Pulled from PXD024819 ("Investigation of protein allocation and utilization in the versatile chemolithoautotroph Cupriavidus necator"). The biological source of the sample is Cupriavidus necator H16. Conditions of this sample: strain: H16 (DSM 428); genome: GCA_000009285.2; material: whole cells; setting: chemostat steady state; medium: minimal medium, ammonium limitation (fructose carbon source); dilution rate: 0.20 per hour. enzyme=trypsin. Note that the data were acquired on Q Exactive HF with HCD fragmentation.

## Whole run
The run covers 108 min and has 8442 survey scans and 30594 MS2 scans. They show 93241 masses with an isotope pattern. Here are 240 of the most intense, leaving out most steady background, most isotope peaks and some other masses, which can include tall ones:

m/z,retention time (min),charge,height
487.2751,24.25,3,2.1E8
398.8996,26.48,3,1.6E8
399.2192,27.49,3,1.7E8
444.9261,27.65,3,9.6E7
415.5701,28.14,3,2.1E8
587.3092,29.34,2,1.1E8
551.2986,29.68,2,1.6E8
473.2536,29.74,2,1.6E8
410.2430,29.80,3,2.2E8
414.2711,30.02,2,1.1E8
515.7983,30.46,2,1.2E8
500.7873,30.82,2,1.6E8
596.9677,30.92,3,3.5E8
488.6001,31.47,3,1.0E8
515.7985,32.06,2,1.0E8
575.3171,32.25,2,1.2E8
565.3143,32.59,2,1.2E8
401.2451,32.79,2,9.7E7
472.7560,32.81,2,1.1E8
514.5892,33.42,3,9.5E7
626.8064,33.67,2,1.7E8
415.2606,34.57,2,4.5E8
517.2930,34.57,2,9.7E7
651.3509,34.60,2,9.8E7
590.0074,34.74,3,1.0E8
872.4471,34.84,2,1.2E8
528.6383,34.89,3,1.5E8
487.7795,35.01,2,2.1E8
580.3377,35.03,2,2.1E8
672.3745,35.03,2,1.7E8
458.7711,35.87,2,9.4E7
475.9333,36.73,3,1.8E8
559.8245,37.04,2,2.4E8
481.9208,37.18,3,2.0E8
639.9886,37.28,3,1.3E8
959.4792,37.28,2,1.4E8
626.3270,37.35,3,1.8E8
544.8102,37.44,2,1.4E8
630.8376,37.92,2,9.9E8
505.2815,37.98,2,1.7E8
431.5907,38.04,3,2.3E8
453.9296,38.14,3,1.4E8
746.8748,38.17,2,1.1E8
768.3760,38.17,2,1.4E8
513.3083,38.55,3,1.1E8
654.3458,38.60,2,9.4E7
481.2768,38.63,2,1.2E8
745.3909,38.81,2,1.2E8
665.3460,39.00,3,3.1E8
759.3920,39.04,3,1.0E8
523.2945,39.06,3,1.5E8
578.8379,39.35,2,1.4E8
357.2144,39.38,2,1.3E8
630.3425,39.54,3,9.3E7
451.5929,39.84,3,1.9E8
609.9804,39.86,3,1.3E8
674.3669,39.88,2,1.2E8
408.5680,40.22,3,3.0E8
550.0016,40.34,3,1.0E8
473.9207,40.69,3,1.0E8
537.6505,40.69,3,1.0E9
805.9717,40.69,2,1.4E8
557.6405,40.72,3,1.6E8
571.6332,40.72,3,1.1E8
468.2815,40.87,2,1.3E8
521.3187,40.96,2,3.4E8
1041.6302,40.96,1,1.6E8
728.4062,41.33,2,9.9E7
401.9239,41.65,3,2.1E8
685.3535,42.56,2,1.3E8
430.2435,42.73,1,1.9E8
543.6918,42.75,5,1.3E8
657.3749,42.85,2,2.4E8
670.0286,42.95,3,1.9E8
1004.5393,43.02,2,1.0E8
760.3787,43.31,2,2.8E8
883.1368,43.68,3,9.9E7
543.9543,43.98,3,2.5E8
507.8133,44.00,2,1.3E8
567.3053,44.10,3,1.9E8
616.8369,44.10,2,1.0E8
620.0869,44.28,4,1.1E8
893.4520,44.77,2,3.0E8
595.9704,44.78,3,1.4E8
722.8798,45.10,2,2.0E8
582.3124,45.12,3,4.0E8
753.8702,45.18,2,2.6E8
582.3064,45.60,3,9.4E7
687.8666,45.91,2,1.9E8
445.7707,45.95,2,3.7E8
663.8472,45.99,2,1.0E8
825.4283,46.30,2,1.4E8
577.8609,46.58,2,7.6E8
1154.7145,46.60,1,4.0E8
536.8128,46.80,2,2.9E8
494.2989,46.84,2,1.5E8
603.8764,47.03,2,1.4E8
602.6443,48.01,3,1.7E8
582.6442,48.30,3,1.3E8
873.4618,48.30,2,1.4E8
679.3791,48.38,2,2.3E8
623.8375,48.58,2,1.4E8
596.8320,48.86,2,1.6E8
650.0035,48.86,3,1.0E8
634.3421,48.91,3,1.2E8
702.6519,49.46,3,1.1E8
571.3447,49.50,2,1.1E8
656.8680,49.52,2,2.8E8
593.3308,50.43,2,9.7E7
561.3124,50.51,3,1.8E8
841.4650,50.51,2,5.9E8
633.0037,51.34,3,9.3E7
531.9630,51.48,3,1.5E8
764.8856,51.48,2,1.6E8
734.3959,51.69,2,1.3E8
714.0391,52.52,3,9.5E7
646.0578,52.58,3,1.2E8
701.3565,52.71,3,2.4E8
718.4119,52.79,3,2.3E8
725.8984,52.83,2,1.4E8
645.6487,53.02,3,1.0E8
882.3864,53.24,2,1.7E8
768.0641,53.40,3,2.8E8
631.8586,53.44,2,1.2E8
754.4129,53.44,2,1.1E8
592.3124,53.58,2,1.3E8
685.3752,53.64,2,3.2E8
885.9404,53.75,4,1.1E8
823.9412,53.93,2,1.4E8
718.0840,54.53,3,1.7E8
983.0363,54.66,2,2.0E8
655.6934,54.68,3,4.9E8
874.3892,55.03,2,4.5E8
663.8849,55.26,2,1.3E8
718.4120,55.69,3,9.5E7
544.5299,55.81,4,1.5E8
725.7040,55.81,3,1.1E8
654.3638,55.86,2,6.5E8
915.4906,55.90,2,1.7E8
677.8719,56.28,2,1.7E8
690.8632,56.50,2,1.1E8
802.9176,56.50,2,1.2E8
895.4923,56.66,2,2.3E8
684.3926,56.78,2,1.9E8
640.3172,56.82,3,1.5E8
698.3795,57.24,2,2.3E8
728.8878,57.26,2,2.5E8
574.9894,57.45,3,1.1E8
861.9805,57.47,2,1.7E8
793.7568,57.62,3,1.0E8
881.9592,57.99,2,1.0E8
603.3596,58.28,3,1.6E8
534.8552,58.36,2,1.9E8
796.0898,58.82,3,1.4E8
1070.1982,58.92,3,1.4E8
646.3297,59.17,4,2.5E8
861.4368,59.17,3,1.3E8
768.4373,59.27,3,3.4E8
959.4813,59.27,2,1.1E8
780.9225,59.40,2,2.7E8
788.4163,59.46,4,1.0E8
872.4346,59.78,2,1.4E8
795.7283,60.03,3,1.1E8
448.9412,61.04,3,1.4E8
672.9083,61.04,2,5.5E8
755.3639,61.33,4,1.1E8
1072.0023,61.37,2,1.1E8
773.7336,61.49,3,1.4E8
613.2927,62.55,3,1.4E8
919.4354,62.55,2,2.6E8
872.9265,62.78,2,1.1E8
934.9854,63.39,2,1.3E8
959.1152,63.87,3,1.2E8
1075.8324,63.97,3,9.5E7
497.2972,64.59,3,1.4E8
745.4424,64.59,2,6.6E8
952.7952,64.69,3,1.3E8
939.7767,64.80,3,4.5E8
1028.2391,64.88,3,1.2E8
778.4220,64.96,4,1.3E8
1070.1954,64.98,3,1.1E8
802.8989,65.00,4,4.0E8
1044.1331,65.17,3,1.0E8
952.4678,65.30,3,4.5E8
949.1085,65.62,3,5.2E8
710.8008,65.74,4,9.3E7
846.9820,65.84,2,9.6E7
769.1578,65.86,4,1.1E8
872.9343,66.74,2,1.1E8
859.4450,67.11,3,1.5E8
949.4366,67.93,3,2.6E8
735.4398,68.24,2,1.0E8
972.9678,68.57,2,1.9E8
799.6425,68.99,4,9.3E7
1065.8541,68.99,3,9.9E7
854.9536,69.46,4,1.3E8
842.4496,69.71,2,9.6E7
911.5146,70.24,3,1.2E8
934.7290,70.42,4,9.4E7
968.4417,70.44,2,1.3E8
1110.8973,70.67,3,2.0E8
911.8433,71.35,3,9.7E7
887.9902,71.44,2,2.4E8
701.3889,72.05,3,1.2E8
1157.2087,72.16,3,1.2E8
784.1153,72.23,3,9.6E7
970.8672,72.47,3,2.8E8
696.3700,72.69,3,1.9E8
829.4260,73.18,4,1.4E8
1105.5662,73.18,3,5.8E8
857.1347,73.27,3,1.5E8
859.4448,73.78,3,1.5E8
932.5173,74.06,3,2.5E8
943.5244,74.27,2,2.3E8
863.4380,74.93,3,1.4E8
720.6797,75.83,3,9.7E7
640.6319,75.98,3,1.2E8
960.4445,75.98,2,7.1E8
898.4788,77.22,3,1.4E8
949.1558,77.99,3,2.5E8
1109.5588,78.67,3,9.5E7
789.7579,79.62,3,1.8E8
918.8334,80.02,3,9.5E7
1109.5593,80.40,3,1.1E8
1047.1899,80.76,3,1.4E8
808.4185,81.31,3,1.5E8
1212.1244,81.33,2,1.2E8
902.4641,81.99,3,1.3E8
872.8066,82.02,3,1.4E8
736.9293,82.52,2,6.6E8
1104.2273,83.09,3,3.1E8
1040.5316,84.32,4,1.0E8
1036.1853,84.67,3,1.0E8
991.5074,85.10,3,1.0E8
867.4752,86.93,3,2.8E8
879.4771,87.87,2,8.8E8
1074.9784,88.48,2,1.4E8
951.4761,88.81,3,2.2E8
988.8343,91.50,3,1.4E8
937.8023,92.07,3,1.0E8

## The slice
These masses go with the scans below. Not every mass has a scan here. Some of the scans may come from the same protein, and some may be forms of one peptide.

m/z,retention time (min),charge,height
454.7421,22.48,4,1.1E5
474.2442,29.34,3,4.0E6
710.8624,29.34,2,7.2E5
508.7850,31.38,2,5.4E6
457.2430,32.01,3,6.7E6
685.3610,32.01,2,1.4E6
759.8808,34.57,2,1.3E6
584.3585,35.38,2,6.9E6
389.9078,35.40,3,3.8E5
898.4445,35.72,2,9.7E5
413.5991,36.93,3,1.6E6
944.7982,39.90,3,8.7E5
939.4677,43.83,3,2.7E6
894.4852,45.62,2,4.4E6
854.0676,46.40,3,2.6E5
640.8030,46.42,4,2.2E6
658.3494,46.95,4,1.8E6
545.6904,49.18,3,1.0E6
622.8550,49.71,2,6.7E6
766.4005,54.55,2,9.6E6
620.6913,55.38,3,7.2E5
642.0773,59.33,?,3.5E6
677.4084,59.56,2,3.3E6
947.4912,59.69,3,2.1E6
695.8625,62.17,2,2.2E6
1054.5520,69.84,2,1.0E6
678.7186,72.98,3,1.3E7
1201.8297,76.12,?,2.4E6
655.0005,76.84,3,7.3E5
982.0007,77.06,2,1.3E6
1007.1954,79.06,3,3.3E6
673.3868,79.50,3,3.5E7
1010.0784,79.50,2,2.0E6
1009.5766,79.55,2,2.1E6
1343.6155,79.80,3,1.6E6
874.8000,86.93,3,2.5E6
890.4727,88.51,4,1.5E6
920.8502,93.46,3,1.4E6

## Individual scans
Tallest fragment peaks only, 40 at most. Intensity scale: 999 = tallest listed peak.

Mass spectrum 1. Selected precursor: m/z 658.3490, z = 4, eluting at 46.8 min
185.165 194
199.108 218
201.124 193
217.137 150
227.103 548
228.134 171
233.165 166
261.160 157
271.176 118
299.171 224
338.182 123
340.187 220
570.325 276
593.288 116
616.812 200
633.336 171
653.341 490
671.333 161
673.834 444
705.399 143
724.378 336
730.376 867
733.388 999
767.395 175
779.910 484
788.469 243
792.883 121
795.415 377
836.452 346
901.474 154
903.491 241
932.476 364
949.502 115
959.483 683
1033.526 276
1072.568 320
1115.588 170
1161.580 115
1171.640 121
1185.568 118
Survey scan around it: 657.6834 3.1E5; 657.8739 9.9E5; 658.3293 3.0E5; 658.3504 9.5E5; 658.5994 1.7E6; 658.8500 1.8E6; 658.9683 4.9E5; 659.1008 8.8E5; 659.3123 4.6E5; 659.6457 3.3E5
Interpreted peaks:
mz,ion
653.341,y5
724.378,y6 +A
795.415,y7 +A
932.476,y8 +H
1033.526,y9 +T
1161.580,y10 +Q
616.812,y11++ +A
673.834,y12++ +N
730.376,y13++ +L
779.910,y14++ +V
836.452,y15++ +L
949.502,y17++ +PE
633.336,y17+++
570.325,b6
733.388,b7 +Y
959.483,b9 +PE
1072.568,b10 +L
1171.640,b11 +V
199.108,int PE-CO
227.103,int PE
228.134,int LN
299.171,int LNA
340.187,int PEL
Shortlist:
* KAEALGYPELVLNAQTHAAPFYAR | 98%
Protein: GNAT family N-acetyltransferase (H16_A1564, Q0KBC5)

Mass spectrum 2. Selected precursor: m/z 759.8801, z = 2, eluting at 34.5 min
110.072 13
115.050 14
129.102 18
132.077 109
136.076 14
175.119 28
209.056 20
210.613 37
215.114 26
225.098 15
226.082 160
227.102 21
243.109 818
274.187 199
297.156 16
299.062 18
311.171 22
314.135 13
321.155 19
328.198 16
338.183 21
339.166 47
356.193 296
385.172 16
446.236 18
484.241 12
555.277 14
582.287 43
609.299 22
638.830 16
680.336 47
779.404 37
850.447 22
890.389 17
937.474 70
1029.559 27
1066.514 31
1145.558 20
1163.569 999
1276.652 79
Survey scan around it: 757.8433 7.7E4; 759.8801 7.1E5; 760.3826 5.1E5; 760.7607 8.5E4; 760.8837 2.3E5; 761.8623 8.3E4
Interpreted peaks:
mz,ion
175.119,y1 +R
274.187,y2 +V
446.236,y4 +GD
609.299,y5 +Y
680.336,y6 +A
779.404,y7 +V
850.447,y8 +A
937.474,y9 +S
1066.514,y10 +E
1163.569,y11 +P
1276.652,y12 +I
638.830,y12++
243.109,b2 +NQ
356.193,b3 +I
582.287,b5 +PE
1145.558,y11-H2O
225.098,b2-H2O
226.082,b2-NH3
338.183,b3-H2O
339.166,b3-NH3
215.114,a2
328.198,a3
227.102,int PE
314.135,int PES
385.172,int PESA
484.241,int PESAV
555.277,int PESAVA
136.076,imm Y
Shortlist:
* NQIPESAVAYGDVR | 99%
Protein: M20/M25/M40 family metallo-hydrolase (H16_B1105, Q0K278)

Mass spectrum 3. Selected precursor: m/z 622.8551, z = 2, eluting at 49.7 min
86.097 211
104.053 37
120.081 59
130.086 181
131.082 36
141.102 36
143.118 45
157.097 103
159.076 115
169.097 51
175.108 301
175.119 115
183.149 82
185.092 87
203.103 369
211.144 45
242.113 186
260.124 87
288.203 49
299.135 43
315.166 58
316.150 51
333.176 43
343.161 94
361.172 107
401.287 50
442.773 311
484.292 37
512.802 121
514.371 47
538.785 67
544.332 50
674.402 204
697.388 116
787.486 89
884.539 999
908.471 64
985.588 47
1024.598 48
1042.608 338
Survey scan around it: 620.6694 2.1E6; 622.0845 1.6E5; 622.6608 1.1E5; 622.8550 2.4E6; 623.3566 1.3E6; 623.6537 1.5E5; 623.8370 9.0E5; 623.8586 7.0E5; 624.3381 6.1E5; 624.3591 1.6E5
Interpreted peaks:
mz,ion
175.119,y1 +R
288.203,y2 +I
401.287,y3 +L
514.371,y4 +L
674.402,y5 +C[Carbamidomethyl]
787.486,y6 +I
884.539,y7 +P
442.773,y7++
985.588,y8 +T
1042.608,y9 +G
203.103,b2 +TT
260.124,b3 +G
361.172,b4 +T
484.292,y8-H2O++
1024.598,y9-H2O
512.802,y9-H2O++
185.092,b2-H2O
242.113,b3-H2O
343.161,b4-H2O
175.108,a2
333.176,a4
131.082,int TG-CO
159.076,int TG
183.149,int PI-CO
211.144,int PI
86.097,imm L/I
Shortlist:
* TTGTPIC[Carbamidomethyl]LLIR | 99%
Protein: Chorismate synthase (aroC, Q0KC14)

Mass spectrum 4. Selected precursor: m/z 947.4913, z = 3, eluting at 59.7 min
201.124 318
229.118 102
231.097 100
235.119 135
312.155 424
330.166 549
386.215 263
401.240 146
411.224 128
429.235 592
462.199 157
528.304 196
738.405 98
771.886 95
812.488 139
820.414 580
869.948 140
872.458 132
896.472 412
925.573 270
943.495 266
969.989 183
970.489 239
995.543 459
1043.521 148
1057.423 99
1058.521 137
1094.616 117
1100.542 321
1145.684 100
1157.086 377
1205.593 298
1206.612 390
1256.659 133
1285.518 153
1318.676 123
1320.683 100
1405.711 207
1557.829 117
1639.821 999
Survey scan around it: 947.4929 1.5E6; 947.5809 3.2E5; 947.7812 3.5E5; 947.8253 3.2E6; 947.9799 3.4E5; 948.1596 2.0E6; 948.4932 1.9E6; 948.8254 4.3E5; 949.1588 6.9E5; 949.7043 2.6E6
Interpreted peaks:
mz,ion
386.215,y3 +PNR
872.458,y8
943.495,y9 +A
1058.521,y10 +D
1205.593,y11 +F
1318.676,y12 +I
1405.711,y13 +S
771.886,y14++ +H
1639.821,y15 +P
820.414,y15++
869.948,y16++ +V
969.989,y18++ +AE
1043.521,y19++ +F
1100.542,y20++ +N
1157.086,y21++ +I
1206.612,y22++ +V
1320.683,y24++ +EV
201.124,b2 +VT
330.166,b3 +E
429.235,b4 +V
528.304,b5 +V
312.155,b3-H2O
411.224,b4-H2O
738.405,b7-NH3
401.240,a4
229.118,int EV
231.097,int TE
235.119,int PH
462.199,int NFAE
970.489,y18++ M+1
Shortlist:
* VTEVVINFAEVPHSIFDAGSTLQPNR | 99%
Protein: Glucose-6-phosphate 1-dehydrogenase (zwf1, Q0KEV4)

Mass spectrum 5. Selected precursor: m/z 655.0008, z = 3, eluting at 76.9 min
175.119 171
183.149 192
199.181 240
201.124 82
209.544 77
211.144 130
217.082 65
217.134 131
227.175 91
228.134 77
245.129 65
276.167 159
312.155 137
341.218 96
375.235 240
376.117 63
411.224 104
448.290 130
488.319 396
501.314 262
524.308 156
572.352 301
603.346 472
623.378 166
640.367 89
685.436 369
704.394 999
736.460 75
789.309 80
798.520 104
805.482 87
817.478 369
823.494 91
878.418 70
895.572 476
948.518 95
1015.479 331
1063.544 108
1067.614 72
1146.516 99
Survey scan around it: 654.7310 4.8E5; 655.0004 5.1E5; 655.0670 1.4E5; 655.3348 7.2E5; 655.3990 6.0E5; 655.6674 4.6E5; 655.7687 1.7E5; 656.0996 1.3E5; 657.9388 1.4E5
Interpreted peaks:
mz,ion
175.119,y1 +R
276.167,y2 +T
375.235,y3 +V
488.319,y4 +L
603.346,y5 +D
704.394,y6 +T
817.478,y7 +L
948.518,y8 +M
1063.544,y9 +D
227.175,b2 +LL
341.218,b4 +GG
640.367,b7 +LGE
1015.479,b10 +MED
1146.516,b11 +M
199.181,a2
201.124,int VT
217.082,int TD
228.134,int LGG
376.117,int MED
Shortlist:
* LLGGLGEMEDMLTDLVTR | 99%
Protein: HAMP domain-containing protein (tar2, Q0JZC0)

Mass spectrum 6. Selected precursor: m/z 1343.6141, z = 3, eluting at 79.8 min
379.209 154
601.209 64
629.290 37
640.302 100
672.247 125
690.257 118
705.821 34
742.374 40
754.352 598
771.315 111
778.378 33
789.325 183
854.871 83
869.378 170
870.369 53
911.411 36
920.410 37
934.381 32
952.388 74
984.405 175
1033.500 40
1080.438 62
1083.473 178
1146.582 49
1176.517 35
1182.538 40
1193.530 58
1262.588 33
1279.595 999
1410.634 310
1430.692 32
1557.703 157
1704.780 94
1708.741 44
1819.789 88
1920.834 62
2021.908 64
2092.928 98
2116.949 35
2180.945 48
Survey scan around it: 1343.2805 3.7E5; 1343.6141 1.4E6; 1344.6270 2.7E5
Interpreted peaks:
mz,ion
379.209,y3 +FGR
754.352,y6 +PYD
869.378,y7 +D
984.405,y8 +D
1083.473,y9 +V
1182.538,y10 +V
1279.595,y11 +P
640.302,y11++
1410.634,y12 +M
705.821,y12++
1557.703,y13 +F
1704.780,y14 +F
1819.789,y15 +D
1920.834,y16 +T
2021.908,y17 +T
2092.928,y18 +A
690.257,b7
789.325,b8 +V
952.388,b9 +Y
1080.438,b10 +Q
1193.530,b11 +L
1708.741,b16
601.209,b6-H2O
672.247,b7-H2O
771.315,b8-H2O
934.381,b9-H2O
Shortlist:
* ETSDDAAVYQLNDSQALIATTDFFMPVVDDPYDFGR as its M+2 isotope | 99%
Protein: Selenide, water dikinase (selD, Q0K4H9)

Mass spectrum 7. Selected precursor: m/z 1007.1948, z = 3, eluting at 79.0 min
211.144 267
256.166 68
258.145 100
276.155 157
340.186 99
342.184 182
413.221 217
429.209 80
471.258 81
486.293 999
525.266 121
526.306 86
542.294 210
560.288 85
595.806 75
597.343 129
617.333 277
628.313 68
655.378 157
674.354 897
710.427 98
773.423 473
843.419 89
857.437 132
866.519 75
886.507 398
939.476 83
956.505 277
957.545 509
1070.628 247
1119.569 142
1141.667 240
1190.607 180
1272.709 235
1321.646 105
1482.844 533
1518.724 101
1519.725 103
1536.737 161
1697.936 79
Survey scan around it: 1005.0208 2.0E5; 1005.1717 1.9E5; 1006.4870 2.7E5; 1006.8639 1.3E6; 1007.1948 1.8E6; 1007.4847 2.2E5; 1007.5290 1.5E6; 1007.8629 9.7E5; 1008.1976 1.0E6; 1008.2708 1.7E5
Interpreted peaks:
mz,ion
276.155,y2 +EK
486.293,y4 +PI
617.333,y5 +M
674.354,y6 +G
773.423,y7 +V
886.507,y8 +L
957.545,y9 +A
1070.628,y10 +L
1141.667,y11 +A
1272.709,y12 +M
1482.844,y14 +PI
1697.936,y17 +GGT
256.166,b3 +IAA
471.258,b5 +TN
542.294,b6 +A
655.378,b7 +I
857.437,b9 +SD
956.505,b10 +V
1119.569,b11 +Y
1190.607,b12 +A
1321.646,b13 +M
1536.737,b16 +GGT
258.145,y2-H2O
525.266,b6-NH3
939.476,b10-NH3
1518.724,b16-H2O
211.144,int PI
340.186,int PIE
342.184,int PIM
413.221,int PIMA
526.306,int PIMAL
597.343,int PIMALA
1519.725,b16-H2O M+1
Shortlist:
* IAATNAISDVYAMGGTPIMALALVGMPIEK as its M+1 isotope | 99%
Protein: Selenide, water dikinase (selD, Q0K4H9)

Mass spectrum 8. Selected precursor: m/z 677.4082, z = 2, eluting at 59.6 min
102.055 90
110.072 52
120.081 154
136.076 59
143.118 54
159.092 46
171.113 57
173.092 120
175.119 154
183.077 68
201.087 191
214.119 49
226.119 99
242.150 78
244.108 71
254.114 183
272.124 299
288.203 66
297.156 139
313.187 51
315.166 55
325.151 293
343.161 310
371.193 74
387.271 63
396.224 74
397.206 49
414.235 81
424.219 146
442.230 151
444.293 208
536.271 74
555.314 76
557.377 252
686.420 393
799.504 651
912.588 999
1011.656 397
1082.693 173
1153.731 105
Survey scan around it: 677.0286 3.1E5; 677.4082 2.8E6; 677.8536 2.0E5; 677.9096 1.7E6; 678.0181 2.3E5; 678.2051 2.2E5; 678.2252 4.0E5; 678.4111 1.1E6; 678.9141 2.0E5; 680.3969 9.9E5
Interpreted peaks:
mz,ion
175.119,y1 +R
288.203,y2 +I
387.271,y3 +V
444.293,y4 +G
557.377,y5 +I
686.420,y6 +E
799.504,y7 +L
912.588,y8 +L
1011.656,y9 +V
1082.693,y10 +A
1153.731,y11 +A
201.087,b2 +EA
272.124,b3 +A
343.161,b4 +A
442.230,b5 +V
555.314,b6 +L
183.077,b2-H2O
254.114,b3-H2O
325.151,b4-H2O
424.219,b5-H2O
102.055,a1
173.092,a2
315.166,a4
414.235,a5
143.118,int AV-CO
171.113,int AV
214.119,int AAA
242.150,int AAV
313.187,int AAAV
Shortlist:
* EAAAVLLEIGVIR | 99%
Protein: ABC transporter permease (H16_A3022, Q0K7C4)

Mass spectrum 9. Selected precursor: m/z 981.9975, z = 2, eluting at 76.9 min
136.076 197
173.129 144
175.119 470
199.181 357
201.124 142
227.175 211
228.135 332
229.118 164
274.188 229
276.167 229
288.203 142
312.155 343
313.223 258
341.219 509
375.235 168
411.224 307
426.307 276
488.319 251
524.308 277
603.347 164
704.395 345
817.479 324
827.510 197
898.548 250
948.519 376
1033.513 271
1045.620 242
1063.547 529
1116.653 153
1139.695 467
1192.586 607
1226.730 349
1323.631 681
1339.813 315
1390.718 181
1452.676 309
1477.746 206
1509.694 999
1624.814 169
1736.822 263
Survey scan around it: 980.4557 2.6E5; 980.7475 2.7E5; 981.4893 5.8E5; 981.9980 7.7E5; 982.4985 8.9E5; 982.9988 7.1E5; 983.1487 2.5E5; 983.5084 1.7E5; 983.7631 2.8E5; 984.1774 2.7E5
Same neutral mass as scan 5, in a different charge state and at about the same time. Recurring here: that scan's y2, y3, y4, y5, y6, y7, y8 and y9.
Interpreted peaks:
mz,ion
175.119,y1 +R
276.167,y2 +T
375.235,y3 +V
488.319,y4 +L
603.347,y5 +D
704.395,y6 +T
817.479,y7 +L
948.519,y8 +M
1063.547,y9 +D
1192.586,y10 +E
1323.631,y11 +M
1452.676,y12 +E
1509.694,y13 +G
1736.822,y16 +GGL
227.175,b2 +LL
341.219,b4 +GG
199.181,a2
313.223,a4
173.129,int VT-CO
201.124,int VT
228.135,int LGG
229.118,int DL
Shortlist:
* LLGGLGEMEDMLTDLVTR | 99%
Protein: HAMP domain-containing protein (tar2, Q0JZC0)

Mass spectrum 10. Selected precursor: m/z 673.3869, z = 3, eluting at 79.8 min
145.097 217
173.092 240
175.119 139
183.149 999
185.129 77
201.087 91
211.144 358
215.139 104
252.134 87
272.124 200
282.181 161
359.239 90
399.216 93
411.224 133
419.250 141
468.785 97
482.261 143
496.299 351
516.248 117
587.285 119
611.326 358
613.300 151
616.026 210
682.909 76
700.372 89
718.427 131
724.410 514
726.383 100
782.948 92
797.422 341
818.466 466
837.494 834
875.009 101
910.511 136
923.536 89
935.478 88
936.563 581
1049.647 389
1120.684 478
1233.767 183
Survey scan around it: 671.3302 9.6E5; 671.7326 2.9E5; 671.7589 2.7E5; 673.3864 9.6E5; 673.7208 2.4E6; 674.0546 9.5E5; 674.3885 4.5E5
Interpreted peaks:
mz,ion
175.119,y1 +R
359.239,y3 +AL
496.299,y4 +H
611.326,y5 +D
724.410,y6 +I
837.494,y7 +L
419.250,y7++
936.563,y8 +V
468.785,y8++
1049.647,y9 +L
1120.684,y10 +A
1233.767,y11 +L
682.909,y12++ +M
718.427,y13++ +A
782.948,y14++ +E
818.466,y15++ +A
875.009,y16++ +I
923.536,y17++ +P
616.026,y17+++
173.092,b2 +AT
252.134,b3-H2O
145.097,a2
183.149,int PI-CO
185.129,int IA
201.087,int AE
211.144,int PI
272.124,int AEA
282.181,int PIA
411.224,int PIAE
482.261,int PIAEA
613.300,int PIAEAM
Shortlist:
* ATPIAEAMLALVLIDHALR | 99%
Protein: Chorismate synthase (aroC, Q0KC14)

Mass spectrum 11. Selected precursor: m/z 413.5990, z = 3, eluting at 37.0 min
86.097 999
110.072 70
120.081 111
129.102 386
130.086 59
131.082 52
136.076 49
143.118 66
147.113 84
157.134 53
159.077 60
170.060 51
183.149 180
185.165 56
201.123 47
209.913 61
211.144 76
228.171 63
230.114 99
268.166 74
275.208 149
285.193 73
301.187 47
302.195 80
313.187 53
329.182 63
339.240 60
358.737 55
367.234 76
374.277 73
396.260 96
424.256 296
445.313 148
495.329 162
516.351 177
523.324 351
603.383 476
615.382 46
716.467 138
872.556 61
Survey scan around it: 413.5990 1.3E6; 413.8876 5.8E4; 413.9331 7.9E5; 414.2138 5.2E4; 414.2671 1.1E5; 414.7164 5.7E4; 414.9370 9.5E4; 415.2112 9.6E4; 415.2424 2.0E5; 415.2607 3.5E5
Interpreted peaks:
mz,ion
147.113,y1 +K
275.208,y2 +K
374.277,y3 +V
445.313,y4 +A
516.351,y5 +A
603.383,y6 +S
302.195,y6++
716.467,y7 +L
358.737,y7++
872.556,y9 +GV
211.144,b2 +PL
268.166,b3 +G
367.234,b4 +V
424.256,b5 +G
523.324,b6 +V
129.102,y1-H2O
130.086,y1-NH3
183.149,a2
339.240,a4
396.260,a5
495.329,a6
131.082,int SA-CO
159.077,int SA
201.123,int LS
228.171,int VK
230.114,int SAA
313.187,int GVGV
329.182,int SAAV
86.097,imm L/I
Shortlist:
* PLGVGVLSAAVKK | 99%
Protein: Selenide, water dikinase (selD, Q0K4H9)

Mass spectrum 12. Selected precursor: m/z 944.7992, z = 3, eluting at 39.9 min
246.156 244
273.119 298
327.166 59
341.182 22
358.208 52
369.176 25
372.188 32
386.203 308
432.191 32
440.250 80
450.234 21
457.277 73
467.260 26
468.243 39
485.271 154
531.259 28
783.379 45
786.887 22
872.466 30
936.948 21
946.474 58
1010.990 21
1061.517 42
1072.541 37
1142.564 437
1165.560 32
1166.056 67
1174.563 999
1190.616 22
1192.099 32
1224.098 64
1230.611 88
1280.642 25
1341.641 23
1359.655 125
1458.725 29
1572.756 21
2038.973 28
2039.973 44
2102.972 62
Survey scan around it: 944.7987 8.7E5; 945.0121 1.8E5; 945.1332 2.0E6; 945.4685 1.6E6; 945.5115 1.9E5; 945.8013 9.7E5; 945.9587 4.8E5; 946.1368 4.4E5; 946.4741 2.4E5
Interpreted peaks:
mz,ion
246.156,y2 +AR
872.466,y8
1010.990,y18++
1061.517,y19++ +T
1174.563,y21++ +PE
1224.098,y22++ +V
1280.642,y23++ +L
273.119,b3 +SGQ
386.203,b4 +L
485.271,b5 +V
1142.564,b11
1165.560,y21-H2O++
1166.056,y21-NH3++
1192.099,y22-CH4SO++
369.176,b4-NH3
467.260,b5-H2O
468.243,b5-NH3
2039.973,b19-H2O
358.208,a4
457.277,a5
Shortlist:
* SGQLVPETQTTVTM[Oxidation]EEGRPPFVADAR | 90%
Protein: M20/M25/M40 family metallo-hydrolase (H16_B1105, Q0K278)

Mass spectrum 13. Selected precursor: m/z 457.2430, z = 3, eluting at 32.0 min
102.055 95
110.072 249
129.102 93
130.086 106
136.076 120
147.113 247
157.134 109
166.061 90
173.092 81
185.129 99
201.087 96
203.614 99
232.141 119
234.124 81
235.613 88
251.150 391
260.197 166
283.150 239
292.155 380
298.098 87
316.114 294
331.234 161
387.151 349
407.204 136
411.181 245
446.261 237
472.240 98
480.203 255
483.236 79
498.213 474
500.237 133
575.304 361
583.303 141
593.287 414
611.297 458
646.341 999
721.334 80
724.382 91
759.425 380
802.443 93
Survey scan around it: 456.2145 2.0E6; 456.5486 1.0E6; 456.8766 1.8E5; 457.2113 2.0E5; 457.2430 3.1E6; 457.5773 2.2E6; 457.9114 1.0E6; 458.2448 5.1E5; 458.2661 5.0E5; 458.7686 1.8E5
Interpreted peaks:
mz,ion
147.113,y1 +K
260.197,y2 +I
331.234,y3 +A
446.261,y4 +D
575.304,y5 +E
646.341,y6 +A
759.425,y7 +L
251.150,b2 +IH
411.181,b3 +C[Carbamidomethyl]
498.213,b4 +S
611.297,b5 +I
724.382,b6 +L
129.102,y1-H2O
130.086,y1-NH3
480.203,b4-H2O
593.287,b5-H2O
583.303,a5
157.134,int LA-CO
173.092,int AE-CO
185.129,int LA
201.087,int AE
298.098,int HC[Carbamidomethyl]
316.114,int AED
387.151,int AEDA
102.055,imm E
110.072,imm H
Shortlist:
* IHC[Carbamidomethyl]SILAEDAIK | 99%
Protein: Iron-sulfur cluster assembly scaffold protein IscU (iscU, Q0KCH1)

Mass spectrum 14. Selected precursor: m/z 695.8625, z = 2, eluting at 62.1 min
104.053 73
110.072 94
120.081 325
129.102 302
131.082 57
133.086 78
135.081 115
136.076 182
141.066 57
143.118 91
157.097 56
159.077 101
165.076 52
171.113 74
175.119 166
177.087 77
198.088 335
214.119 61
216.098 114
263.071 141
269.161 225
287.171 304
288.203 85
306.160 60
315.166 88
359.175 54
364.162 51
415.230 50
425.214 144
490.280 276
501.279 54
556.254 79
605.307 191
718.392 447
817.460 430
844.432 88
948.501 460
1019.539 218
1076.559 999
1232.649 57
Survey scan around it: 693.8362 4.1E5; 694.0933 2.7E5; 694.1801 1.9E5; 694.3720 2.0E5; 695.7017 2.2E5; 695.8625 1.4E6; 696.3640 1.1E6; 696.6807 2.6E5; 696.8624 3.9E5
Interpreted peaks:
mz,ion
175.119,y1 +R
306.160,y2 +M
490.280,y4 +AL
605.307,y5 +D
718.392,y6 +L
817.460,y7 +V
948.501,y8 +M
1019.539,y9 +A
1076.559,y10 +G
1232.649,y12 +GV
159.077,b2 +GT
216.098,b3 +G
315.166,b4 +V
141.066,b2-H2O
198.088,b3-H2O
425.214,b6-H2O
556.254,b7-H2O
131.082,a2
287.171,a4
129.102,int GV-CO
157.097,int GV
214.119,int GVG
359.175,int VGAM
104.053,imm M
Shortlist:
* GTGVGAMVLDALMR | 99%
Protein: GNAT family N-acetyltransferase (H16_A1564, Q0KBC5)

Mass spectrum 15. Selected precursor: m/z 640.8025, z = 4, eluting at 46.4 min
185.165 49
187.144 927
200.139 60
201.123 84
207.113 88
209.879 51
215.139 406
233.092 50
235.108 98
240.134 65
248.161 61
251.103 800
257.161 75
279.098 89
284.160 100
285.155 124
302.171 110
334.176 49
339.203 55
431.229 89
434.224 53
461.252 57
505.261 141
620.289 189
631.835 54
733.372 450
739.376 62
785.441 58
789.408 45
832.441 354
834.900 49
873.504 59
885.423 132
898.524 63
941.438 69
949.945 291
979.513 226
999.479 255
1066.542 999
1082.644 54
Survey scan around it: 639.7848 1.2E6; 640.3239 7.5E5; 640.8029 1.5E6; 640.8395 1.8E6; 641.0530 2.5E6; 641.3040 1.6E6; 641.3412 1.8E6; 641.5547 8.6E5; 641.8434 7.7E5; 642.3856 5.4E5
Interpreted peaks:
mz,ion
461.252,y3 +WQK
834.900,y13++
885.423,y14++ +T
949.945,y15++ +E
999.479,y16++ +V
279.098,b2 +DY
257.161,y2-H2O
941.438,y15-NH3++
251.103,a2
285.155,int GNI
Shortlist:
* DYGNIVETFRPGHADYTYWQK | 90%
Protein: Chorismate synthase (aroC, Q0KC14)
Probably co-isolated: TLSFVLDAGETK (2+), giving b2 215.139, y2 248.161, b3 302.171, y4 434.224, y5 505.261, y6 620.289, y7 733.372, y8 832.441, y9 979.513, y10 1066.542

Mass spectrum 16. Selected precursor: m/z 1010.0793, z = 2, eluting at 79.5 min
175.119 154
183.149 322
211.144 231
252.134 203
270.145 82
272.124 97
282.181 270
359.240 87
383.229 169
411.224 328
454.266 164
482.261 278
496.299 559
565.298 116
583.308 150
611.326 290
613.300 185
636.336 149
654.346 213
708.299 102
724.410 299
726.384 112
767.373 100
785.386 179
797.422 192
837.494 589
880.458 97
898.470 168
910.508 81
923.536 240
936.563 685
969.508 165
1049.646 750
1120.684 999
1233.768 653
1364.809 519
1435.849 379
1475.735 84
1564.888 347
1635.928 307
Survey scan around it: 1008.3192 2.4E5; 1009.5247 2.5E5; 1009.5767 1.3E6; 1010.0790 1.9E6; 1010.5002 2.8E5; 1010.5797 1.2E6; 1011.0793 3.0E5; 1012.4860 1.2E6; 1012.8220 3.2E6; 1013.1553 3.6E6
Interpreted peaks:
mz,ion
175.119,y1 +R
359.240,y3 +AL
496.299,y4 +H
611.326,y5 +D
724.410,y6 +I
837.494,y7 +L
936.563,y8 +V
1049.646,y9 +L
1120.684,y10 +A
1233.768,y11 +L
1364.809,y12 +M
1435.849,y13 +A
1564.888,y14 +E
1635.928,y15 +A
923.536,y17++ +PI
270.145,b3 +ATP
383.229,b4 +I
454.266,b5 +A
583.308,b6 +E
654.346,b7 +A
785.386,b8 +M
898.470,b9 +L
969.508,b10 +A
252.134,b3-H2O
565.298,b6-H2O
636.336,b7-H2O
767.373,b8-H2O
880.458,b9-H2O
183.149,int PI-CO
211.144,int PI
272.124,int AEA
282.181,int PIA
411.224,int PIAE
482.261,int PIAEA
613.300,int PIAEAM
Shortlist:
* ATPIAEAMLALVLIDHALR as its M+1 isotope | 99%
Protein: Chorismate synthase (aroC, Q0KC14)

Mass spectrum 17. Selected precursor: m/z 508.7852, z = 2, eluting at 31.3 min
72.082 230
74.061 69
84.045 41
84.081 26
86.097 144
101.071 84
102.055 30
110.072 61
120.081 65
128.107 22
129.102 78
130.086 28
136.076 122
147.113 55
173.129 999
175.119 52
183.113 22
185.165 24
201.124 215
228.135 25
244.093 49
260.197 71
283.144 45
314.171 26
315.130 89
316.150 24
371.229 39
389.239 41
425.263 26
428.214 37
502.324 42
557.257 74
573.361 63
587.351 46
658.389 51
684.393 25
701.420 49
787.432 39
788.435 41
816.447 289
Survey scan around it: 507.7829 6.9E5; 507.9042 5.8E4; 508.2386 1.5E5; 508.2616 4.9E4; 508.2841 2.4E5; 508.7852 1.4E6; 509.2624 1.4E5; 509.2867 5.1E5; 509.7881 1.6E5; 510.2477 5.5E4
Interpreted peaks:
mz,ion
147.113,y1 +K
260.197,y2 +I
389.239,y3 +E
502.324,y4 +L
573.361,y5 +A
701.420,y6 +Q
816.447,y7 +D
201.124,b2 +TV
316.150,b3 +D
129.102,y1-H2O
130.086,y1-NH3
371.229,y3-H2O
684.393,y6-NH3
183.113,b2-H2O
74.061,a1
173.129,a2
244.093,int DQ
314.171,int ALE
315.130,int DQA
72.082,imm V
84.045,imm E-H2O
84.081,imm K-NH3
86.097,imm L/I
101.071,imm Q
102.055,imm E
Shortlist:
* TVDQALEIK | 99%
Protein: Iron-sulfur cluster assembly scaffold protein IscU (iscU, Q0KCH1)
Probably co-isolated: AGVEAGEIIR (2+), giving y1 175.119, b3 228.135, b5 428.214, y5 587.351, y6 658.389, y7 787.432

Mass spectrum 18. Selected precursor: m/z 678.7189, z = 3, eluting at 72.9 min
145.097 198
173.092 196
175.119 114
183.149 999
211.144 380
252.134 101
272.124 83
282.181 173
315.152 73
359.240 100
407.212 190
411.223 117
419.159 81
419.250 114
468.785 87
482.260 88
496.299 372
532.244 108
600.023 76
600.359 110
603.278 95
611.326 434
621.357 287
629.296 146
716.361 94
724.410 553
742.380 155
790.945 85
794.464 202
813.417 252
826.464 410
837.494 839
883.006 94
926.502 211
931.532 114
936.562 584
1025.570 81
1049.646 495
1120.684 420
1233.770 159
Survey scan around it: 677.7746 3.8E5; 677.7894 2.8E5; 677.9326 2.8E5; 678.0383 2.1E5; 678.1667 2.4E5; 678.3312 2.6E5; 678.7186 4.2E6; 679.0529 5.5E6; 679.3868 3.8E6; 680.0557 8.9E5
Against scan 10, the neutral mass is about 16.00 Da heavier. Recurring here: scan 10's y6, y7, y7++, y8, y8++, y9, y10 and y11. Shifted by that mass, divided by the ion's charge: that scan's y14++ to 790.945, y15++ to 826.464, y16++ to 883.006, y17++ to 931.532, y17+++ to 621.357.
Interpreted peaks:
mz,ion
175.119,y1 +R
359.240,y3 +AL
496.299,y4 +H
611.326,y5 +D
724.410,y6 +I
837.494,y7 +L
419.250,y7++
936.562,y8 +V
468.785,y8++
1049.646,y9 +L
1120.684,y10 +A
1233.770,y11 +L
790.945,y14++ +EAM[Oxidation]
826.464,y15++ +A
883.006,y16++ +I
931.532,y17++ +P
621.357,y17+++
173.092,b2 +AT
794.464,y15-CH4SO++
252.134,b3-H2O
145.097,a2
183.149,int PI-CO
211.144,int PI
272.124,int AEA
282.181,int PIA
411.223,int PIAE
419.159,int AEAM[Oxidation]
482.260,int PIAEA
629.296,int PIAEAM[Oxidation]
Shortlist:
* ATPIAEAM[Oxidation]LALVLIDHALR | 99%
Protein: Chorismate synthase (aroC, Q0KC14)

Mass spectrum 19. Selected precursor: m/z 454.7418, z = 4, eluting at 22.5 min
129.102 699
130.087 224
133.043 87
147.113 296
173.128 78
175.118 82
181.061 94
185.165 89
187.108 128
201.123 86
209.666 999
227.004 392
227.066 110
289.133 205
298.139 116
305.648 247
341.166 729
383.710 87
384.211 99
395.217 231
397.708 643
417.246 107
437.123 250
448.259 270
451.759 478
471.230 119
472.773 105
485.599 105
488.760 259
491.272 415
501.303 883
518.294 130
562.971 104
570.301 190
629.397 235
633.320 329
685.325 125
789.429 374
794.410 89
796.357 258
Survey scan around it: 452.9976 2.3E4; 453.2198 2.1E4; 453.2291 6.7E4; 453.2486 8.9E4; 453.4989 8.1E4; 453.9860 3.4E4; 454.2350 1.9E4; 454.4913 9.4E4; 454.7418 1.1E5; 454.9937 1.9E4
Interpreted peaks: no assignments
Shortlist: not identified

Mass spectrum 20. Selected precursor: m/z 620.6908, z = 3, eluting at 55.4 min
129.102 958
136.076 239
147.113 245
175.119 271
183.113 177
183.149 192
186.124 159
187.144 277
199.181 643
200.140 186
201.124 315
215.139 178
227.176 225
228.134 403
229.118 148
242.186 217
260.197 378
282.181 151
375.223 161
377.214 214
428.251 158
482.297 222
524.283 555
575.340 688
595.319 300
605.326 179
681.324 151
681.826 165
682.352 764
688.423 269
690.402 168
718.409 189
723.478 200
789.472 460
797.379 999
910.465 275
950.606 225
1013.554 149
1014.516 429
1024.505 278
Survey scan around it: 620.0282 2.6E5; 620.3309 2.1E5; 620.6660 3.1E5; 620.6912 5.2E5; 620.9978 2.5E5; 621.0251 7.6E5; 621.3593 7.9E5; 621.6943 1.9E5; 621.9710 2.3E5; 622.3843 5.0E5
Interpreted peaks:
mz,ion
175.119,y1 +R
377.214,y3 +TT
524.283,y4 +F
595.319,y5 +A
682.352,y6 +S
797.379,y7 +D
910.465,y8 +L
1024.505,y9 +N
242.186,b2 +LK
723.478,b7
950.606,b9 +LN
482.297,int PLSLA
Shortlist:
* LKPLSLALNLDSAFTTR | 99%
Protein: Glucose-6-phosphate 1-dehydrogenase (zwf1, Q0KEV4)

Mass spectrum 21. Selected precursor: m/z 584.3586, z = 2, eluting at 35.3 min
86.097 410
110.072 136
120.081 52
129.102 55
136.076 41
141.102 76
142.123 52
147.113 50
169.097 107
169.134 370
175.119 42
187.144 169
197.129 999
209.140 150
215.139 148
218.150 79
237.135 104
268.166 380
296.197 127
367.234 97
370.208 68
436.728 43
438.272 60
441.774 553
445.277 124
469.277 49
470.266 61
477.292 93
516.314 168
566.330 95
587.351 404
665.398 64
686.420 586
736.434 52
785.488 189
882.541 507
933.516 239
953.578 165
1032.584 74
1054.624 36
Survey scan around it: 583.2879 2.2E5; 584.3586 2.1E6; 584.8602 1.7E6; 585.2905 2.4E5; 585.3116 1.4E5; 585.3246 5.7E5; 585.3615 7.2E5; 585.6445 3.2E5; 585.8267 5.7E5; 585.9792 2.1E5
Interpreted peaks:
mz,ion
147.113,y1 +K
218.150,y2 +A
445.277,y5 +GAV
516.314,y6 +A
587.351,y7 +A
686.420,y8 +V
785.488,y9 +V
882.541,y10 +P
441.774,y10++
953.578,y11 +A
477.292,y11++
1054.624,y12 +T
215.139,b2 +LT
129.102,y1-H2O
197.129,b2-H2O
268.166,b3-H2O
187.144,a2
141.102,int AP-CO
169.097,int AP
296.197,int PVV
367.234,int APVV
438.272,int PVVAA
86.097,imm L/I
Shortlist:
* LTAPVVAAGAVAK | 99%
Protein: Chorismate synthase (aroC, Q0KC14)

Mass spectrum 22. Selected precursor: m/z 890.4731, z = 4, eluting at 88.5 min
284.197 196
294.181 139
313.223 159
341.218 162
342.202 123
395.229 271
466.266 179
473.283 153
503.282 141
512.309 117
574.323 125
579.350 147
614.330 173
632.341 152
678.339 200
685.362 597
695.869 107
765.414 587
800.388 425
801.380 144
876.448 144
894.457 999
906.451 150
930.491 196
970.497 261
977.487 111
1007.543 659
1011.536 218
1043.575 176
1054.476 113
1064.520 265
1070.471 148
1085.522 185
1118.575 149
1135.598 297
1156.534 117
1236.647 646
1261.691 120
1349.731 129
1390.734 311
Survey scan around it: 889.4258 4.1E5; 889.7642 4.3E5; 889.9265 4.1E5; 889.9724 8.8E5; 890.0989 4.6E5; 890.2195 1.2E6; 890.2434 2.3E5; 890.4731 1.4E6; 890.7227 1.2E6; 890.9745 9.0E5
Interpreted peaks: no assignments
Shortlist: unknown

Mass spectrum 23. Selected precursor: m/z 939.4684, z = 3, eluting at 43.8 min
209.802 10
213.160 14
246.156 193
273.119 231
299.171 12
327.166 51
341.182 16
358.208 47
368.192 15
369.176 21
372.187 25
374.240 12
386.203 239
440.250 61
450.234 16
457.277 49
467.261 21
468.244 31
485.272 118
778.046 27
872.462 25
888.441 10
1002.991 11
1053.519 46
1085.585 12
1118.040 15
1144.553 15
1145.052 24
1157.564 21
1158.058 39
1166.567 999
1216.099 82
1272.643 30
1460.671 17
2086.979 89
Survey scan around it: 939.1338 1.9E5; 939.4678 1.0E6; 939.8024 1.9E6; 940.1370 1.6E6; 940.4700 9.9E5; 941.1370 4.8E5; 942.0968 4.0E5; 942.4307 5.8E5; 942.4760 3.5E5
Compared with scan 12, the neutral mass is about 15.99 Da lighter. Shared peaks include that scan's b3, b4, b5, y2 and y8. Moved by the same mass, divided by the ion's charge: scan 12's y18++ to 1002.991, y19++ to 1053.519, y21++ to 1166.567, y22++ to 1216.099, y23++ to 1272.643.
Interpreted peaks:
mz,ion
246.156,y2 +AR
872.462,y8
1085.585,y10 +GR
888.441,y16++
1002.991,y18++ +QT
1053.519,y19++ +T
1118.040,y20++ +E
1166.567,y21++ +P
1216.099,y22++ +V
1272.643,y23++ +L
273.119,b3 +SGQ
386.203,b4 +L
485.272,b5 +V
1157.564,y21-H2O++
1158.058,y21-NH3++
368.192,b4-H2O
369.176,b4-NH3
467.261,b5-H2O
468.244,b5-NH3
358.208,a4
457.277,a5
213.160,int LV
299.171,int GQL
Shortlist:
* SGQLVPETQTTVTMEEGRPPFVADAR | 90%
Protein: M20/M25/M40 family metallo-hydrolase (H16_B1105, Q0K278)

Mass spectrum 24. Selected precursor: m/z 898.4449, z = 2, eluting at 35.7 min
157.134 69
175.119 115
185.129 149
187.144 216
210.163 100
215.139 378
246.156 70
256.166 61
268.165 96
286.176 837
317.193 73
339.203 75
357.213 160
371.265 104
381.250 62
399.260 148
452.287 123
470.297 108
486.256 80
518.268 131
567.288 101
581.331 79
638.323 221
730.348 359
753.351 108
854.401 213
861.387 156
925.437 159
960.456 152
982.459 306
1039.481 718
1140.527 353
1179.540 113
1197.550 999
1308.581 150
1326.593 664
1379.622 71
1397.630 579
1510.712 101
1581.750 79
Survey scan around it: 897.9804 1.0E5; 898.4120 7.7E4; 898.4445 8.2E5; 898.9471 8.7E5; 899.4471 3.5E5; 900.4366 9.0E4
Interpreted peaks:
mz,ion
175.119,y1 +R
246.156,y2 +A
317.193,y3 +A
567.288,y5 +SY
638.323,y6 +A
753.351,y7 +D
854.401,y8 +T
925.437,y9 +A
982.459,y10 +G
1039.481,y11 +G
1140.527,y12 +T
1197.550,y13 +G
1326.593,y14 +E
1397.630,y15 +A
1510.712,y16 +L
1581.750,y17 +A
215.139,b2 +TL
286.176,b3 +A
399.260,b4 +L
470.297,b5 +A
1179.540,y13-H2O
1308.581,y14-H2O
1379.622,y15-H2O
268.165,b3-H2O
381.250,b4-H2O
452.287,b5-H2O
581.331,b6-H2O
187.144,a2
371.265,a4
157.134,int LA-CO
185.129,int LA
256.166,int ALA
Shortlist:
* TLALAEGTGGATDASYAAR | 99%
Protein: M20/M25/M40 family metallo-hydrolase (H16_B1105, Q0K278)

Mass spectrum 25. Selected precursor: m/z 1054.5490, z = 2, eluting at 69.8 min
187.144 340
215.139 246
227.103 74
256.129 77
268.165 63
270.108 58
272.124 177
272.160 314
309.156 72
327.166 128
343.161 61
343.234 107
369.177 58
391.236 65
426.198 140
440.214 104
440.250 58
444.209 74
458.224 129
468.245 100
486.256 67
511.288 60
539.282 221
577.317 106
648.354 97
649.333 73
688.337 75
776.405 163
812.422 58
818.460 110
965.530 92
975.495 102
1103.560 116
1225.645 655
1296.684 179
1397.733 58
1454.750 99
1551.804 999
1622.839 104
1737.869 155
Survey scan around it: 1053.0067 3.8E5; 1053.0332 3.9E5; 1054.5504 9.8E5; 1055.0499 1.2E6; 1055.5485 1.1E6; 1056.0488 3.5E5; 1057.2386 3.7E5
Interpreted peaks:
mz,ion
391.236,y3 +MLK
577.317,y4 +W
648.354,y5 +A
818.460,y7 +GL
965.530,y8 +F
1225.645,y10 +PY
1296.684,y11 +A
1397.733,y12 +T
1454.750,y13 +G
1551.804,y14 +P
776.405,y14++
1622.839,y15 +A
1737.869,y16 +D
215.139,b2 +TI
272.160,b3 +G
486.256,b5 +VD
812.422,b9
468.245,b5-H2O
539.282,b6-H2O
187.144,a2
256.129,int PGT
272.124,int GVD
327.166,int APGT
343.161,int GVDA
649.333,int PYFGLA
Shortlist:
* TIGVDAPGTAPYFGLAWMLK | 99%
Protein: ABC transporter permease (H16_A3022, Q0K7C4)

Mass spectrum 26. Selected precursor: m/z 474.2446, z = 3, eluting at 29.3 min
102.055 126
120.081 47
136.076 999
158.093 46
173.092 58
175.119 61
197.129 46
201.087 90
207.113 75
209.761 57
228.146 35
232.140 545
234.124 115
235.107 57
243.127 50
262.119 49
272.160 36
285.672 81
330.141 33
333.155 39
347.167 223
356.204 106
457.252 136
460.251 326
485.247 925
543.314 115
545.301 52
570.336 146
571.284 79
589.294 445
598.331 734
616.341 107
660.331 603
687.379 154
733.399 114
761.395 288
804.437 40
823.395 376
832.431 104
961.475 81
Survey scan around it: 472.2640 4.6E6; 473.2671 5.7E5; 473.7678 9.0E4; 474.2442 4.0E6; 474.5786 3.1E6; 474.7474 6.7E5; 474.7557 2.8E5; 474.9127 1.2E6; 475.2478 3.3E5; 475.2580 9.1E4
Interpreted peaks:
mz,ion
175.119,y1 +R
232.140,y2 +G
347.167,y3 +D
460.251,y4 +L
589.294,y5 +E
660.331,y6 +A
823.395,y7 +Y
228.146,b2 +RA
356.204,b3 +Q
485.247,b4 +E
243.127,b4++
598.331,b5 +I
761.395,b6 +Y
832.431,b7 +A
961.475,b8 +E
158.093,y1-NH3
330.141,y3-NH3
571.284,y5-H2O
234.124,b4-H2O++
457.252,a4
570.336,a5
733.399,a6
804.437,a7
173.092,int AE-CO
201.087,int AE
207.113,int YA-CO
235.107,int YA
102.055,imm E
136.076,imm Y
Shortlist:
* RAQEIYAELDGR | 99%
Protein: M20/M25/M40 family metallo-hydrolase (H16_B1105, Q0K278)

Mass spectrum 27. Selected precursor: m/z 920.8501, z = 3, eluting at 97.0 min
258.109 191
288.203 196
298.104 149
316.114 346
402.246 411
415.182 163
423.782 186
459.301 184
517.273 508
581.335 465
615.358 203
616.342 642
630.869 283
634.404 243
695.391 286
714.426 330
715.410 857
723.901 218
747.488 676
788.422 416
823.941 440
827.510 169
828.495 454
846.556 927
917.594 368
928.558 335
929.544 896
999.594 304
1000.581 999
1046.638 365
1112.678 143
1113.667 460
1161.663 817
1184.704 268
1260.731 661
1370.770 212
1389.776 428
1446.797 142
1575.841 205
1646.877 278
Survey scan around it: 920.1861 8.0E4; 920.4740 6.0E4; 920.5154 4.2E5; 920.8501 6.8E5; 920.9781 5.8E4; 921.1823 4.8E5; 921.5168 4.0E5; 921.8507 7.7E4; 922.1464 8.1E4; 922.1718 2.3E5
Interpreted peaks: no assignments
Shortlist: no peptide assigned

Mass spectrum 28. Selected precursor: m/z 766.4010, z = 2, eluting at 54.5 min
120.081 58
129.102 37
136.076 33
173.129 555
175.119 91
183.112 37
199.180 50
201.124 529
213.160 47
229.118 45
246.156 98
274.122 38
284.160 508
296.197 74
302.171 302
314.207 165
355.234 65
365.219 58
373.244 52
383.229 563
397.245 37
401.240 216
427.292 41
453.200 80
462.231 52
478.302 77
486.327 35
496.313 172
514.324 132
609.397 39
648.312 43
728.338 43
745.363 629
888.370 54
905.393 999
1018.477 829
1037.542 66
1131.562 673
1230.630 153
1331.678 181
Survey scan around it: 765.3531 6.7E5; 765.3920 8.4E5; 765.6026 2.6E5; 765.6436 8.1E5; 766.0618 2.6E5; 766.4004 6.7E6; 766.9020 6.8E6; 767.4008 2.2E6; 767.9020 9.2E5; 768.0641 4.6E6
Interpreted peaks:
mz,ion
175.119,y1 +R
246.156,y2 +A
462.231,y4 +SE
648.312,y5 +W
745.363,y6 +P
905.393,y7 +C[Carbamidomethyl]
453.200,y7++
1018.477,y8 +I
1131.562,y9 +L
1230.630,y10 +V
1331.678,y11 +T
201.124,b2 +SI
302.171,b3 +T
401.240,b4 +V
514.324,b5 +L
728.338,y6-NH3
888.370,y7-NH3
183.112,b2-H2O
284.160,b3-H2O
383.229,b4-H2O
496.313,b5-H2O
609.397,b6-H2O
173.129,a2
373.244,a4
486.327,a5
213.160,int VL
274.122,int IC[Carbamidomethyl]
296.197,int ITV-H2O
314.207,int ITV
427.292,int ITVL
Shortlist:
* SITVLIC[Carbamidomethyl]PWSEAR | 99%
Protein: GNAT family N-acetyltransferase (H16_A1564, Q0KBC5)

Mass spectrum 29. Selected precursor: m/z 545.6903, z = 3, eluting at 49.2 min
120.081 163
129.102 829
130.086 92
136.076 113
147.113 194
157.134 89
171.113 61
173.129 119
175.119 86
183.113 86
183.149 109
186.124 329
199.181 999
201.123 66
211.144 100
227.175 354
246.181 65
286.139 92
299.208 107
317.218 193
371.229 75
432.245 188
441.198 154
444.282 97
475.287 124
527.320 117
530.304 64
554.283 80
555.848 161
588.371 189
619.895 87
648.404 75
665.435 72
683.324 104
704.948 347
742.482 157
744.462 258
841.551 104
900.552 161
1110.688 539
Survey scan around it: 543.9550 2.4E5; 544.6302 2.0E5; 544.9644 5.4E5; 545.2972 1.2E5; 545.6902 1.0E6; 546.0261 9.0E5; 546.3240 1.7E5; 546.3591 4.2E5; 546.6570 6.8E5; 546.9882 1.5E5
Interpreted peaks:
mz,ion
147.113,y1 +K
246.181,y2 +V
317.218,y3 +A
475.287,y5 +SA
588.371,y6 +L
744.462,y8 +GV
900.552,y10 +GV
1110.688,y12 +PL
555.848,y12++
619.895,y13++ +K
648.404,y14++ +G
704.948,y15++ +L
227.175,b2 +LI
129.102,y1-H2O
130.086,y1-NH3
299.208,y3-H2O
371.229,y4-NH3
199.181,a2
171.113,int LG
173.129,int LS-CO
183.113,int LS-H2O
183.149,int PL-CO
186.124,int GK
201.123,int LS
211.144,int PL
Shortlist:
* LILGKPLGVGVLSAAVK | 99%
Protein: Selenide, water dikinase (selD, Q0K4H9)

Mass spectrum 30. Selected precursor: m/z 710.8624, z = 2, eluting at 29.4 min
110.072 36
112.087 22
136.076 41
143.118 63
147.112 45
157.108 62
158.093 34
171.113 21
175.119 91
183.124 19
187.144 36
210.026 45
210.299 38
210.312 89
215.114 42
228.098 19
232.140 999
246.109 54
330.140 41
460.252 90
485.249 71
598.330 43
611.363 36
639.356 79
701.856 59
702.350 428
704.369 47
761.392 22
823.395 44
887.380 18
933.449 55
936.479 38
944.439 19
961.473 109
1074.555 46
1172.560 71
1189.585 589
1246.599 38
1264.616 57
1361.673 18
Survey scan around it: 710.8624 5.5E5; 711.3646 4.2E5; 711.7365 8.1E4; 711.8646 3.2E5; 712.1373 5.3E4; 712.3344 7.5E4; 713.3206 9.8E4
The same neutral mass as scan 26, at another charge and at about the same time. Shared peaks include that scan's b4, b5, b6, b8, y1, y2, y4 and y7.
Interpreted peaks:
mz,ion
175.119,y1 +R
232.140,y2 +G
460.252,y4 +LD
823.395,y7 +YAE
936.479,y8 +I
1264.616,y11 +AQE
485.249,b4
598.330,b5 +I
761.392,b6 +Y
961.473,b8 +AE
1074.555,b9 +L
1189.585,b10 +D
1246.599,b11 +G
157.108,y1-H2O
158.093,y1-NH3
215.114,y2-NH3
330.140,y3-NH3
944.439,b8-NH3
1172.560,b10-NH3
701.856,precursor-H2O++
702.350,precursor-NH3++
112.087,imm R-NH3
136.076,imm Y
Shortlist:
* RAQEIYAELDGR | 99%
Protein: M20/M25/M40 family metallo-hydrolase (H16_B1105, Q0K278)

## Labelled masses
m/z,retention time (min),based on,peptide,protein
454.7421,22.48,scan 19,unlabelled,-
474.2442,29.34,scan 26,RAQEIYAELDGR,M20/M25/M40 family metallo-hydrolase (Q0K278)
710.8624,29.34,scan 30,RAQEIYAELDGR,M20/M25/M40 family metallo-hydrolase (Q0K278)
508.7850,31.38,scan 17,TVDQALEIK,iscU
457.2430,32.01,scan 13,IHC[Carbamidomethyl]SILAEDAIK,iscU
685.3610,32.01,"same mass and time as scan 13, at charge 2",IHC[Carbamidomethyl]SILAEDAIK,iscU
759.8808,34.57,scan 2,NQIPESAVAYGDVR,M20/M25/M40 family metallo-hydrolase (Q0K278)
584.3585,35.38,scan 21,LTAPVVAAGAVAK,aroC
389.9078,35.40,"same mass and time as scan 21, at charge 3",LTAPVVAAGAVAK,aroC
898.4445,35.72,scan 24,TLALAEGTGGATDASYAAR,M20/M25/M40 family metallo-hydrolase (Q0K278)
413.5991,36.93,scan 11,PLGVGVLSAAVKK,selD
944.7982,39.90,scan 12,SGQLVPETQTTVTM[Oxidation]EEGRPPFVADAR,M20/M25/M40 family metallo-hydrolase (Q0K278)
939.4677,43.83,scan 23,SGQLVPETQTTVTMEEGRPPFVADAR,M20/M25/M40 family metallo-hydrolase (Q0K278)
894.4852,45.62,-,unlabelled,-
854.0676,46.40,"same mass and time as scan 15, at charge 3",DYGNIVETFRPGHADYTYWQK,aroC
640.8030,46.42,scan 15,DYGNIVETFRPGHADYTYWQK,aroC
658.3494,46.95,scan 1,KAEALGYPELVLNAQTHAAPFYAR,GNAT family N-acetyltransferase (Q0KBC5)
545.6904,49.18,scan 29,LILGKPLGVGVLSAAVK,selD
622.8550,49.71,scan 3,TTGTPIC[Carbamidomethyl]LLIR,aroC
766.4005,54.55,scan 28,SITVLIC[Carbamidomethyl]PWSEAR,GNAT family N-acetyltransferase (Q0KBC5)
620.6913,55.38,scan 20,LKPLSLALNLDSAFTTR,zwf1
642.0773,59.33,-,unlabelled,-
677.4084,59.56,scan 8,EAAAVLLEIGVIR,ABC transporter permease (Q0K7C4)
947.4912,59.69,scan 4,VTEVVINFAEVPHSIFDAGSTLQPNR,zwf1
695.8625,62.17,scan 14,GTGVGAMVLDALMR,GNAT family N-acetyltransferase (Q0KBC5)
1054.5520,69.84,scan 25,TIGVDAPGTAPYFGLAWMLK,ABC transporter permease (Q0K7C4)
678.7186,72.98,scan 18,ATPIAEAM[Oxidation]LALVLIDHALR,aroC
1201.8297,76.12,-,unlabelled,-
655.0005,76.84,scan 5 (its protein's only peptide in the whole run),LLGGLGEMEDMLTDLVTR,tar2 (rests on one peptide)
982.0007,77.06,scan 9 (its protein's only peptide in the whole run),LLGGLGEMEDMLTDLVTR,tar2 (rests on one peptide)
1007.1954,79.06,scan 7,IAATNAISDVYAMGGTPIMALALVGMPIEK as its M+1 isotope,selD
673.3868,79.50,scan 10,ATPIAEAMLALVLIDHALR,aroC
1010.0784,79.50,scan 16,ATPIAEAMLALVLIDHALR as its M+1 isotope,aroC
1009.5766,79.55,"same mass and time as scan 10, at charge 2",ATPIAEAMLALVLIDHALR,aroC
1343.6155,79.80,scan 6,ETSDDAAVYQLNDSQALIATTDFFMPVVDDPYDFGR as its M+2 isotope,selD
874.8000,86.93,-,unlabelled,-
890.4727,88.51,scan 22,unlabelled,-
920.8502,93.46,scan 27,unlabelled,-

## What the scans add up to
- Scans 1, 14 and 28: 3 peptides of GNAT family N-acetyltransferase (H16_A1564, Q0KBC5). These scans cover residues 2-14 and 79-116 of its 142 residues.
- Scans 2, 12, 23, 24, 26 and 30: 4 peptides of M20/M25/M40 family metallo-hydrolase (H16_B1105, Q0K278). These scans cover residues 278-291, 311-336 and 343-373 of its 419 residues.
- Scans 3, 10, 15, 16, 18 and 21: 4 peptides of Chorismate synthase (aroC, Q0KC14). These scans cover residues 76-86, 94-114, 130-142 and 328-346 of its 369 residues.
- Scans 4 and 20: 2 peptides of Glucose-6-phosphate 1-dehydrogenase (zwf1, Q0KEV4). These scans cover residues 353-378 and 404-420 of its 495 residues.
- Scans 6, 7, 11 and 29: 4 peptides of Selenide, water dikinase (selD, Q0K4H9). These scans cover residues 50-115 and 177-194 of its 351 residues.
- Scans 8 and 25: 2 peptides of ABC transporter permease (H16_A3022, Q0K7C4). These scans cover residues 133-152 and 295-307 of its 322 residues.
- Scans 13 and 17: 2 peptides of Iron-sulfur cluster assembly scaffold protein IscU (iscU, Q0KCH1). These scans cover residues 81-89 and 104-115 of its 132 residues.